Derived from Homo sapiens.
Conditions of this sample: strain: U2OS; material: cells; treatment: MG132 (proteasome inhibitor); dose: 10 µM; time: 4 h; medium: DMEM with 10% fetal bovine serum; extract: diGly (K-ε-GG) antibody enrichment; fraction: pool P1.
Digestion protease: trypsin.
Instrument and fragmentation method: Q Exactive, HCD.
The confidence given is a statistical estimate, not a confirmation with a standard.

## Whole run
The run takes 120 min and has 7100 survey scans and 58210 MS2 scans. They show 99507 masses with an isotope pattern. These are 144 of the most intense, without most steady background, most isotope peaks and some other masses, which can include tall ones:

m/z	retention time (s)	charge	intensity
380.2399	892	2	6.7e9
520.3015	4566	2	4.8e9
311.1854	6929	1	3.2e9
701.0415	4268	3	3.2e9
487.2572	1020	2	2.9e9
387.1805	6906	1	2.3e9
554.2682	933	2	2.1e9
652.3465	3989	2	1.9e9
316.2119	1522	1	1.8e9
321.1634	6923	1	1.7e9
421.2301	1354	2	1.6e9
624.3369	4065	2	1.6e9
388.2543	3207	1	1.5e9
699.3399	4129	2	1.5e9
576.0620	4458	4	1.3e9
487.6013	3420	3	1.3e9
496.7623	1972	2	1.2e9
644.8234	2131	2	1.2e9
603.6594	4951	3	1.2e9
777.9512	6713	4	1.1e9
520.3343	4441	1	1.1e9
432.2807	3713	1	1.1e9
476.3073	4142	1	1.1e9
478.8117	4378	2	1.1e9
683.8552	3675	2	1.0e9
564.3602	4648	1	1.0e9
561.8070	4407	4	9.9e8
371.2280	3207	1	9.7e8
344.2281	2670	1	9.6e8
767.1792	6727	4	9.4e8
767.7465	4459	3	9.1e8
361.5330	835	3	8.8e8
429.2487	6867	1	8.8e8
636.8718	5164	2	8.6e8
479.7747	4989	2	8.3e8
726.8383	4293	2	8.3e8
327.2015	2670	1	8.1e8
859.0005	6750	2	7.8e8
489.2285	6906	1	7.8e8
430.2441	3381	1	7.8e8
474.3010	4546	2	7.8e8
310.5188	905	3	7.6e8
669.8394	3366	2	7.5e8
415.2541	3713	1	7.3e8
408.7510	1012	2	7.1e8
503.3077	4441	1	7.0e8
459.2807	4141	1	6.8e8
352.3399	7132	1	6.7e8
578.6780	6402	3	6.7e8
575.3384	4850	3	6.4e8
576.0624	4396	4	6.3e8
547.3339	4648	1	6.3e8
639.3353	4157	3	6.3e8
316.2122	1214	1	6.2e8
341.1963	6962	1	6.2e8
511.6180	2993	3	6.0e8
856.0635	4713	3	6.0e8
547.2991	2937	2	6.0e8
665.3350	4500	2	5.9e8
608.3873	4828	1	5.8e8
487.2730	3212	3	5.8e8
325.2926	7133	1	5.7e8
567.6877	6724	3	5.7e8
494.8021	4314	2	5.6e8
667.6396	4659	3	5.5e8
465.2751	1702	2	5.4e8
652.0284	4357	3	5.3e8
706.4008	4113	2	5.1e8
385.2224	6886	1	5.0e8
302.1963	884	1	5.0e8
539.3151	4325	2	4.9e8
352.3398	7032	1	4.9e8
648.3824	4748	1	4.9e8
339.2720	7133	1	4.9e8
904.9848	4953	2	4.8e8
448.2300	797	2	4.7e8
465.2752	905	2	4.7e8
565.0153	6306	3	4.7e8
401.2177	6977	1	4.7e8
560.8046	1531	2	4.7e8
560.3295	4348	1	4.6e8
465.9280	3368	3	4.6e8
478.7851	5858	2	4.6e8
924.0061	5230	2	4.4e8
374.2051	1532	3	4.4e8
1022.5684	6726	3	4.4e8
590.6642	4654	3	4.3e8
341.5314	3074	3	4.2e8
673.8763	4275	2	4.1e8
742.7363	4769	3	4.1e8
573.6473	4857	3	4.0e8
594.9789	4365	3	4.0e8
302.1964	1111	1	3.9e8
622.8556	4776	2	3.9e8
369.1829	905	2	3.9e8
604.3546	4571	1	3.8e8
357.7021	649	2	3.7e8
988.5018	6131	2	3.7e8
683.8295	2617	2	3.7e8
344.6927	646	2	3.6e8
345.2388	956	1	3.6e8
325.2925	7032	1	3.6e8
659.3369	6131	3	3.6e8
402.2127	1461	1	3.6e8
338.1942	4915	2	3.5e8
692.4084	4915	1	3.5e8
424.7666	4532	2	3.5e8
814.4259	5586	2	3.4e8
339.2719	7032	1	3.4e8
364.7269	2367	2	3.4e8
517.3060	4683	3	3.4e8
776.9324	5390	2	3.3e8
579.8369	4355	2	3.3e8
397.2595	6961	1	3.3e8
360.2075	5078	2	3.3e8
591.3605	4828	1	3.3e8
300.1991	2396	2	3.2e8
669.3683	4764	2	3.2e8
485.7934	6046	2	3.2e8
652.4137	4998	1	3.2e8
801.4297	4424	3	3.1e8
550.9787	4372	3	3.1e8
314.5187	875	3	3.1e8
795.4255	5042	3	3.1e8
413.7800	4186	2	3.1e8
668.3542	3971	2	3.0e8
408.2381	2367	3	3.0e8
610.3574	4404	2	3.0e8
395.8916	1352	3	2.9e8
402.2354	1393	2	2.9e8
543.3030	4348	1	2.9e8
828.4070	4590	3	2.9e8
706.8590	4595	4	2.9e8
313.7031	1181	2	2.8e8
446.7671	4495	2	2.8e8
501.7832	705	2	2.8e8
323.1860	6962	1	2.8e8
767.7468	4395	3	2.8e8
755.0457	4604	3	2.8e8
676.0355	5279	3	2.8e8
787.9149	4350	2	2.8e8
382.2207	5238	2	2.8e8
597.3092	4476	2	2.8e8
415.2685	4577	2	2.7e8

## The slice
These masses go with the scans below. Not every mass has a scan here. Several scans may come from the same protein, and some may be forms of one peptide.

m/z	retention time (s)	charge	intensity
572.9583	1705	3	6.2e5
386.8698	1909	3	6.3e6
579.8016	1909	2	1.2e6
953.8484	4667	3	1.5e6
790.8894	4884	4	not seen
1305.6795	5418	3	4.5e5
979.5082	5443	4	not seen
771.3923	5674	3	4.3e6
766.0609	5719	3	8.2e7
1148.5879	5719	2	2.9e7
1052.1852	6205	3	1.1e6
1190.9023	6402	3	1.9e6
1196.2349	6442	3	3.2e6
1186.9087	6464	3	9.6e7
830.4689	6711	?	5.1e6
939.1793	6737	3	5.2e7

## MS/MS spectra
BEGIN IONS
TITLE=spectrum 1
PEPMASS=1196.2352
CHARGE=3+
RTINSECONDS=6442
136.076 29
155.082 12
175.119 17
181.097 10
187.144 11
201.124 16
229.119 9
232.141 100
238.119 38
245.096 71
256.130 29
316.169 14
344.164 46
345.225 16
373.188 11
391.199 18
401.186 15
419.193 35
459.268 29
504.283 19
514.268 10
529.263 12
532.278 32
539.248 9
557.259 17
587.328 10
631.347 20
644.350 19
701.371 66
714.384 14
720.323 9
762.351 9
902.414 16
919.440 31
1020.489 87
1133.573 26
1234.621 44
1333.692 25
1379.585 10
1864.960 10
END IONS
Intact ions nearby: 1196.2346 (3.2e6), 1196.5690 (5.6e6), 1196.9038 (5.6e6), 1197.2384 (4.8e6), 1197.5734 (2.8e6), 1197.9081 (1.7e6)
Sequence: DLGDGVYGFEYYPM(ox)VPGTYIVTITW(diox)GGQNIGR
Assignment confidence: probable, 85%
Peak labels:
136.076  imm(Y)
155.082  int. PG
175.119  y1
201.124  a2
229.119  b2
232.141  y2
238.119  int. PGT-H2O
245.096  int. PM(ox)
256.130  int. PGT
344.164  int. PM(ox)V
345.225  y3
401.186  int. M(ox)VPG
419.193  int. PGTY
459.268  y4
529.263  a6
532.278  int. PGTYI
539.248  b6-H2O
557.259  b6
587.328  y5
631.347  int. PGTYIV
644.350  y6
701.371  y7
720.323  b7
902.414  y8-NH3
919.440  y8
1020.489  y9
1133.573  y10
1234.621  y11
1333.692  y12
1379.585  b12
1864.960  y17

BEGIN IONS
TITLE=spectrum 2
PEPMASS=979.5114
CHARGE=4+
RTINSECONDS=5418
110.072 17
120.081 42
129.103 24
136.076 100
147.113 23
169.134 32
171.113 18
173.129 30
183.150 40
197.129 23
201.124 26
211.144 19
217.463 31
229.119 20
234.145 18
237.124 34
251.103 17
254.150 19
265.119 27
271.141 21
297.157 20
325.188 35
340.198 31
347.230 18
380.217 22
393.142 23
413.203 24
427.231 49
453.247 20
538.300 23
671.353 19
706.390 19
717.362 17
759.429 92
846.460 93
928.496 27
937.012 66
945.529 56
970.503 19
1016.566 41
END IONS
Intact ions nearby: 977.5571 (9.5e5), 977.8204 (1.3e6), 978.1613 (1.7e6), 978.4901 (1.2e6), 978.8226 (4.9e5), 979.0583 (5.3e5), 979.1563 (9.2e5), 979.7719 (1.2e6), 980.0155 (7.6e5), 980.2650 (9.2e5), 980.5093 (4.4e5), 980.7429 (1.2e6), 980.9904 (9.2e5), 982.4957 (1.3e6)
Sequence: YTPVQQGPVGVNVTYGGDPIPK(gg)SPFSVAVSPSLDLSK
Assignment confidence: probable, 90%
Peak labels:
120.081  imm(F)
129.103  y1-H2O
136.076  imm(Y)
147.113  y1
169.134  int. PV-CO
171.113  int. VA
173.129  int. VT-CO
183.150  int. PI-CO
197.129  int. PV
201.124  int. VT
211.144  int. PI
229.119  int. LD
234.145  y2
237.124  a2
254.150  int. GPV
265.119  b2
271.141  int. GVN
325.188  int. PVQ
340.198  int. PK(gg)
347.230  y3
380.217  y7(2+)
393.142  int. YGGD
413.203  int. PSLD
427.231  int. PK(gg)S
453.247  int. PVQQ
671.353  int. PK(gg)SPF
717.362  b6
759.429  y7
846.460  y8
928.496  y9-NH3
937.012  y17(2+)
945.529  y9
970.503  b9
1016.566  y10

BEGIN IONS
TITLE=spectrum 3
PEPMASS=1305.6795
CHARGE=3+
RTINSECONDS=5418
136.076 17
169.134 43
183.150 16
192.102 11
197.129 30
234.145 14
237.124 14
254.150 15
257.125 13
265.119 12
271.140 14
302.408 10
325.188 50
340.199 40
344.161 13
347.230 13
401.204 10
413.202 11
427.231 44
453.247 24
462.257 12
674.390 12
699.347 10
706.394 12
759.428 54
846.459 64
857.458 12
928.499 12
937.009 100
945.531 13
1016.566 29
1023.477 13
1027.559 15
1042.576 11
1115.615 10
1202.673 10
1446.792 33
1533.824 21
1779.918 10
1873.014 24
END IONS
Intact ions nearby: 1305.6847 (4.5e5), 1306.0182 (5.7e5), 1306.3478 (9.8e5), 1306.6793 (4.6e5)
Same neutral mass as scan 2, at another charge and at about the same time. The peaks in common include scan 2's b2, y2, y3, y7, y8, y9, y10 and y17(2+).
Sequence: YTPVQQGPVGVNVTYGGDPIPK(gg)SPFSVAVSPSLDLSK
Assignment confidence: probable, 90%
Peak labels:
136.076  imm(Y)
169.134  int. PV-CO
197.129  int. PV
234.145  y2
237.124  a2
254.150  int. GPV
257.125  int. QQ
265.119  b2
271.140  int. GVN
325.188  int. PVQ
340.199  int. PK(gg)
344.161  b3-H2O
347.230  y3
413.202  int. PSLD
427.231  int. PK(gg)S
453.247  int. PVQQ
462.257  y4
699.347  b6-H2O
759.428  y7
846.459  y8
928.499  y9-NH3
937.009  y17(2+)
945.531  y9
1016.566  y10
1202.673  y12
1446.792  y14
1533.824  y15
1873.014  y17

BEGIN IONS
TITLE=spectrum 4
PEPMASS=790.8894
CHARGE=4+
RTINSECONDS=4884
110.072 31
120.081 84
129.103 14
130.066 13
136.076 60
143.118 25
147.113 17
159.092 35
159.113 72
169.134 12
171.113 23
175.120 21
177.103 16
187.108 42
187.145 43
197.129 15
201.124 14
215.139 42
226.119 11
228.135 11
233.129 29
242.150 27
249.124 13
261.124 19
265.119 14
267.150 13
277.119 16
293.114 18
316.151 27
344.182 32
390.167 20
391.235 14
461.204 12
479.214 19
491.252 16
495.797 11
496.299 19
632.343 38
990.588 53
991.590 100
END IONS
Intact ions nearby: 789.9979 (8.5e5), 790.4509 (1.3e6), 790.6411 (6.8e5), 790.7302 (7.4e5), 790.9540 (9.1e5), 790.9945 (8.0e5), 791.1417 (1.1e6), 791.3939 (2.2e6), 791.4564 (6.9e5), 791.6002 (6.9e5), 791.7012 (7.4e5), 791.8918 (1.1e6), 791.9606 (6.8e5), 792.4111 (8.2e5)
Sequence: SVEYIPYEAGTYSLNVTYGGHQVPGSPFK
Assignment confidence: uncertain, 60%
Peak labels:
110.072  imm(H)
120.081  imm(F)
129.103  y1-H2O
136.076  imm(Y)
147.113  y1
159.113  a2
187.108  b2
316.151  b3
390.167  int. PYE
391.235  y3
461.204  b4-H2O
479.214  b4
632.343  y6

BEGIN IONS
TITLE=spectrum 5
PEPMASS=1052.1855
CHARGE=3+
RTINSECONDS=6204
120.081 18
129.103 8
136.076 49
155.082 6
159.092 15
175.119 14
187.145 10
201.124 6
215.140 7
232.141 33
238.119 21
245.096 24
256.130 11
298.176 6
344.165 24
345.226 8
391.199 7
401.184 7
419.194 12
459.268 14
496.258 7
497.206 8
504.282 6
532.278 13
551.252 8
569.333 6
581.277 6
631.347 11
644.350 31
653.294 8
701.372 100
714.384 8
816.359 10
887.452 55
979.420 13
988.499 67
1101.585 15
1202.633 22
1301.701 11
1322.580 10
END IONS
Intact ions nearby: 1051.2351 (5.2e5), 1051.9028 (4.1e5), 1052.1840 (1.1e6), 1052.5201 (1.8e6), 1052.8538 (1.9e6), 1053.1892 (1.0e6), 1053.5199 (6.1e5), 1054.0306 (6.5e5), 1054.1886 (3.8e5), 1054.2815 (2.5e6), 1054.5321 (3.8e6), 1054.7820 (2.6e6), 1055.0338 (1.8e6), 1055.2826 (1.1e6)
Compared with scan 1, this peptide measures about 432.15 Da lighter. Shared peaks include that scan's y1, y2, y3, y4, y6 and y7.
Sequence: GVYGFEYYPM(ox)VPGTYIVTITWGGQNIGR
Assignment confidence: probable, 95%
Peak labels:
120.081  imm(F)
129.103  a2
136.076  imm(Y)
155.082  int. PG
159.092  imm(W)
175.119  y1
187.145  int. TI-CO
201.124  int. VT
215.140  int. TI
232.141  y2
238.119  int. PGT-H2O
245.096  int. PM(ox)
256.130  int. PGT
344.165  int. PM(ox)V
345.226  y3
401.184  int. M(ox)VPG
419.194  int. PGTY
459.268  y4
497.206  int. YGFE
532.278  int. PGTYI
631.347  int. PGTYIV
644.350  y6
653.294  b6
701.372  y7
816.359  b7
887.452  y8
979.420  b8
988.499  y9
1101.585  y10
1202.633  y11
1301.701  y12
1322.580  b11

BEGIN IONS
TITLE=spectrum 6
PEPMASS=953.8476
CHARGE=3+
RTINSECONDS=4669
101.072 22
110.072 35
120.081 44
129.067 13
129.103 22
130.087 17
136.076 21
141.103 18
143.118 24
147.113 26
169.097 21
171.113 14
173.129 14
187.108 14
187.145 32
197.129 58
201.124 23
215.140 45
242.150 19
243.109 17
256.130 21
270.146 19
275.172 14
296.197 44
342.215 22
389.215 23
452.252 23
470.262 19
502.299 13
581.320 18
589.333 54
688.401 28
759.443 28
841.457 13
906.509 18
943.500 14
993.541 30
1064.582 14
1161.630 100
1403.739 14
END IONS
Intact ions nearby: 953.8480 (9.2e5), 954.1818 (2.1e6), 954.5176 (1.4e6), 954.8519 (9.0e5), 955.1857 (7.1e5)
Sequence: LTVSSLQESGLK(gg)VNQPASFAVSLNGAK
Assignment confidence: secure, 99%
Peak labels:
101.072  imm(Q)
120.081  imm(F)
129.067  int. GA
129.103  y1-H2O
130.087  y1-NH3
141.103  int. PA-CO
143.118  int. GL-CO
147.113  y1
169.097  int. PA
171.113  int. GL
187.108  int. VS
187.145  a2
197.129  b2-H2O
201.124  y2-NH3
215.140  b2
242.150  int. LQ
243.109  int. NQ
256.130  int. PAS
275.172  y3
296.197  b3-H2O
342.215  int. K(gg)V
389.215  y4
470.262  b5-H2O
502.299  y5
581.320  y12(2+)
589.333  y6
688.401  y7
759.443  y8
906.509  y9
993.541  y10
1064.582  y11
1161.630  y12
1403.739  y14

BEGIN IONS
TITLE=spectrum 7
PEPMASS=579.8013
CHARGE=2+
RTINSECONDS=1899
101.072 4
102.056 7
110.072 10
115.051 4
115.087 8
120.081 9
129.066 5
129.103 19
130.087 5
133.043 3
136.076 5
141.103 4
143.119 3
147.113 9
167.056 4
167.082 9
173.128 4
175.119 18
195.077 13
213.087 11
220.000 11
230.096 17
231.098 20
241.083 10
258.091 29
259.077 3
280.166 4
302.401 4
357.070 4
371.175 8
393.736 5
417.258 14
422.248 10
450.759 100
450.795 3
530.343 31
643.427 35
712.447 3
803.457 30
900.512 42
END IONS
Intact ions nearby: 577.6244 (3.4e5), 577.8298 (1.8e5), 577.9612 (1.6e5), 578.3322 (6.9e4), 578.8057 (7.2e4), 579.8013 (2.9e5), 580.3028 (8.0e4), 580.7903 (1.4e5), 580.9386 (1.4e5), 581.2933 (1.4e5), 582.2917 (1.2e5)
Sequence: EEPC(cam)LLK(gg)R
Assignment confidence: secure, 99%
Peak labels:
102.056  a1
133.043  imm(C(cam))
175.119  y1
230.096  int. PC(cam)-CO
231.098  a2
241.083  b2-H2O
258.091  int. PC(cam)
371.175  int. PC(cam)L
417.258  y2
450.759  y6(2+)
530.343  y3
643.427  y4
803.457  y5
900.512  y6

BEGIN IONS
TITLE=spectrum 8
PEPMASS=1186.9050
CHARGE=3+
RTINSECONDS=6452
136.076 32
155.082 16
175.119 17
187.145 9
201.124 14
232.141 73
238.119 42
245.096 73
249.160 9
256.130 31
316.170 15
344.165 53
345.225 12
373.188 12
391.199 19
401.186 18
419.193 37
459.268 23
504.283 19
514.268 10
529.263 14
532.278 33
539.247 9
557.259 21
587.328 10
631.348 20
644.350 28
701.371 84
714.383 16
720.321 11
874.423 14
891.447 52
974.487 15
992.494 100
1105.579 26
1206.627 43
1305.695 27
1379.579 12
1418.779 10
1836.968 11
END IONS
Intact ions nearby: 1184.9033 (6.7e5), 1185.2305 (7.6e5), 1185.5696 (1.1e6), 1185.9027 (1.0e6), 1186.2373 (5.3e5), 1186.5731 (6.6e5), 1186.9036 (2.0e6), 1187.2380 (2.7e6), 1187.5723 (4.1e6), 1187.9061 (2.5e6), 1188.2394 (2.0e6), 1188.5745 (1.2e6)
Relative to scan 1, this peptide measures about 27.99 Da lighter. Recurring here: scan 1's b12, y1, y2, y3, y4, y5, y6 and y7. Shifted by that mass: scan 1's y8 to 891.447, y9 to 992.494, y10 to 1105.579, y11 to 1206.627, y12 to 1305.695.
Sequence: DLGDGVYGFEYYPM(ox)VPGTYIVTITW(kyn)GGQNIGR
Assignment confidence: probable, 85%
Peak labels:
136.076  imm(Y)
155.082  int. PG
175.119  y1
201.124  a2
232.141  y2
238.119  int. PGT-H2O
245.096  int. PM(ox)
256.130  int. PGT
344.165  int. PM(ox)V
345.225  y3
401.186  int. M(ox)VPG
419.193  int. PGTY
459.268  y4
529.263  a6
532.278  int. PGTYI
539.247  b6-H2O
557.259  b6
587.328  y5
631.348  int. PGTYIV
644.350  y6
701.371  y7
720.321  b7
874.423  y8-NH3
891.447  y8
974.487  y9-H2O
992.494  y9
1105.579  y10
1206.627  y11
1305.695  y12
1379.579  b12
1418.779  y13
1836.968  y17

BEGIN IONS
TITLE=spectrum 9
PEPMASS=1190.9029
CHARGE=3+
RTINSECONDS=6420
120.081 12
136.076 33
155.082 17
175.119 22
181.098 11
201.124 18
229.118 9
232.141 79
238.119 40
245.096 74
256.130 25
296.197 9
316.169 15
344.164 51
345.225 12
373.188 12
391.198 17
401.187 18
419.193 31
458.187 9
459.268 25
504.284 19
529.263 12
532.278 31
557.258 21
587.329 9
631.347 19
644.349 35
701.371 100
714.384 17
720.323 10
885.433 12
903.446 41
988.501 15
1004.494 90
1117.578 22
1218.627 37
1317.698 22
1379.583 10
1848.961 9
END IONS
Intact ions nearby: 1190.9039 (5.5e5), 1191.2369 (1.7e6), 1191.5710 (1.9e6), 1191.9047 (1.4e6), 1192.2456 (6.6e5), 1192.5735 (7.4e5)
Against scan 8, this peptide measures about 11.99 Da heavier. The peaks in common include that scan's b12, y1, y2, y3, y4, y5, y6 and y7. Moved by the same mass: that scan's y8 to 903.446, y9 to 1004.494, y10 to 1117.578, y11 to 1218.627, y12 to 1317.698.
Sequence: DLGDGVYGFEYYPM(ox)VPGTYIVTITW(ox)GGQNIGR
Assignment confidence: probable, 85%
Peak labels:
120.081  imm(F)
136.076  imm(Y)
155.082  int. PG
175.119  y1
201.124  a2
229.118  b2
232.141  y2
238.119  int. PGT-H2O
245.096  int. PM(ox)
256.130  int. PGT
344.164  int. PM(ox)V
345.225  y3
401.187  int. M(ox)VPG
419.193  int. PGTY
458.187  b5
459.268  y4
529.263  a6
532.278  int. PGTYI
557.258  b6
587.329  y5
631.347  int. PGTYIV
644.349  y6
701.371  y7
720.323  b7
903.446  y8
1004.494  y9
1117.578  y10
1218.627  y11
1317.698  y12
1379.583  b12
1848.961  y17

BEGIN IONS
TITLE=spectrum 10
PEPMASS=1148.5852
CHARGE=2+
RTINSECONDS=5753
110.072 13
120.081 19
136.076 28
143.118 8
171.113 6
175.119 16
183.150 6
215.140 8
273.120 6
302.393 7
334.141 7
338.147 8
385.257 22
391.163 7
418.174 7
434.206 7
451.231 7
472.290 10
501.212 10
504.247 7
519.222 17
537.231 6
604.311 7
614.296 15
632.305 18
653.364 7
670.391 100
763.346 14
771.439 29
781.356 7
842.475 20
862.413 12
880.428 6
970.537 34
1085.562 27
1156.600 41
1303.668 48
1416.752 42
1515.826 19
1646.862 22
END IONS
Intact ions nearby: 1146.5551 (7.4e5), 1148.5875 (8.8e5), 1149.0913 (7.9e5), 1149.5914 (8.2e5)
Sequence: GAGSYTIMVLFADQATPTSPIR
Assignment confidence: secure, 99%
Peak labels:
120.081  imm(F)
136.076  imm(Y)
175.119  y1
215.140  int. TI
273.120  b4
334.141  int. FAD
385.257  y3
418.174  b5-H2O
472.290  y4
519.222  b6-H2O
537.231  b6
632.305  b7-H2O
653.364  y6-NH3
670.391  y6
763.346  b8-H2O
771.439  y7
781.356  b8
842.475  y8
862.413  b9-H2O
880.428  b9
970.537  y9
1085.562  y10
1156.600  y11
1303.668  y12
1416.752  y13
1515.826  y14
1646.862  y15

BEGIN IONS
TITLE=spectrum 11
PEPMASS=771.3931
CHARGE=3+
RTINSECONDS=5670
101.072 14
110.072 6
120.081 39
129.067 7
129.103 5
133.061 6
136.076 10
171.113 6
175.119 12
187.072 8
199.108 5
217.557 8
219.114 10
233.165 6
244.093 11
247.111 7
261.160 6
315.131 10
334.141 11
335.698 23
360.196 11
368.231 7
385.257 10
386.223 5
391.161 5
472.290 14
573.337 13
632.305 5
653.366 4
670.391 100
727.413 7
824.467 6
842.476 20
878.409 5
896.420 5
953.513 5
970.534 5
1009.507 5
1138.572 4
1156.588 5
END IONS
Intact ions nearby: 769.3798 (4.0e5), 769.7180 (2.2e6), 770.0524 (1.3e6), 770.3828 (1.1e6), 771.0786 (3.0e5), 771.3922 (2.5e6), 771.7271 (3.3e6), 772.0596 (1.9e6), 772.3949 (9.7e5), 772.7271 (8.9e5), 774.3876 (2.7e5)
Compared with scan 10, the neutral mass is about 16.00 Da heavier. Shared peaks include that scan's y1, y3, y4, y6, y8 and y9. Shifted by that mass: scan 10's b9 to 896.420.
Sequence: GAGSYTIM(ox)VLFADQATPTSPIR
Assignment confidence: secure, 99%
Peak labels:
101.072  a2
120.081  imm(F)
129.067  b2
136.076  imm(Y)
171.113  int. TP-CO
175.119  y1
187.072  int. AD
199.108  int. TP
219.114  int. FA
233.165  int. LF-CO
244.093  int. DQ
247.111  int. M(ox)V
261.160  int. LF
315.131  int. ADQ
334.141  int. FAD
335.698  y6(2+)
360.196  int. IM(ox)V
368.231  y3-NH3
385.257  y3
386.223  y7(2+)
472.290  y4
573.337  y5
632.305  b7-H2O
653.366  y6-NH3
670.391  y6
824.467  y8-H2O
842.476  y8
878.409  b9-H2O
896.420  b9
953.513  y9-NH3
970.534  y9
1009.507  b10
1138.572  b11-H2O
1156.588  precursor(2+)

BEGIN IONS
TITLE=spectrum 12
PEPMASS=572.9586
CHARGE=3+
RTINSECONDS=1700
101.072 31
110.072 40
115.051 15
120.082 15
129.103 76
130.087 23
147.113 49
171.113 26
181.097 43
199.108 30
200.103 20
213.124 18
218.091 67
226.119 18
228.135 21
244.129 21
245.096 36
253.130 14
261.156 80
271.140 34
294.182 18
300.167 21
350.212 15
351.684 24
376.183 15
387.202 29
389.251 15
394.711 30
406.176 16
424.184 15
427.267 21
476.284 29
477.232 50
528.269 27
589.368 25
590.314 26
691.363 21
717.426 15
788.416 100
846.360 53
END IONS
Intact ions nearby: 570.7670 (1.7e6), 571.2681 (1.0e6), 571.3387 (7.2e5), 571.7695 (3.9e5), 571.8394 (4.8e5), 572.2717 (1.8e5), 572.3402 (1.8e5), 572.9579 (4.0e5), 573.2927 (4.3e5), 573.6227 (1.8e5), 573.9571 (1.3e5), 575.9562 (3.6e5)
Sequence: M(ox)PSGK(gg)VAQPTITDNK
Assignment confidence: secure, 99%
Peak labels:
101.072  imm(Q)
129.103  y1-H2O
130.087  y1-NH3
147.113  y1
181.097  b2-CH4SO
244.129  y2-NH3
245.096  b2
261.156  y2
376.183  y3
387.202  int. SGK(gg)
394.711  y7(2+)
477.232  y4
528.269  int. PTITD
590.314  y5
691.363  y6
788.416  y7

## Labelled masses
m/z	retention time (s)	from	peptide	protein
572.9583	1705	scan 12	M(ox)PSGK(gg)VAQPTITDNK	FLNA
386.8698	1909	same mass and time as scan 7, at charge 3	EEPC(cam)LLK(gg)R	FLNA (or a close relative)
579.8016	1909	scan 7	EEPC(cam)LLK(gg)R	FLNA (or a close relative)
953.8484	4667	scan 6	LTVSSLQESGLK(gg)VNQPASFAVSLNGAK	FLNA
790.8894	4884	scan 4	SVEYIPYEAGTYSLNVTYGGHQVPGSPFK (uncertain)	FLNA, if the peptide is right
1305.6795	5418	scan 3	YTPVQQGPVGVNVTYGGDPIPK(gg)SPFSVAVSPSLDLSK	FLNA
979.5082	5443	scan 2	YTPVQQGPVGVNVTYGGDPIPK(gg)SPFSVAVSPSLDLSK	FLNA
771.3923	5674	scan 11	GAGSYTIM(ox)VLFADQATPTSPIR	FLNA
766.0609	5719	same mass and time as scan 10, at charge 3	GAGSYTIMVLFADQATPTSPIR	FLNA
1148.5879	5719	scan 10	GAGSYTIMVLFADQATPTSPIR	FLNA
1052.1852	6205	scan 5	GVYGFEYYPM(ox)VPGTYIVTITWGGQNIGR	FLNA
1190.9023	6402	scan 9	DLGDGVYGFEYYPM(ox)VPGTYIVTITW(ox)GGQNIGR	FLNA
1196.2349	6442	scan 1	DLGDGVYGFEYYPM(ox)VPGTYIVTITW(diox)GGQNIGR	FLNA
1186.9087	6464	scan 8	DLGDGVYGFEYYPM(ox)VPGTYIVTITW(kyn)GGQNIGR	FLNA
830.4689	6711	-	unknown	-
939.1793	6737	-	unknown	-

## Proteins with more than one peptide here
- Scans 1, 2, 3, 5, 6, 7, 8, 9, 10, 11 and 12: 7 peptides of Filamin-A (FLNA, P21333). These scans cover residues 532-563, 842-863, 937-973, 1810-1824, 1994-2001 and 2335-2361 of its 2647 residues. 1 of the peptides could also come from a close relative. Scan 4 may belong here too.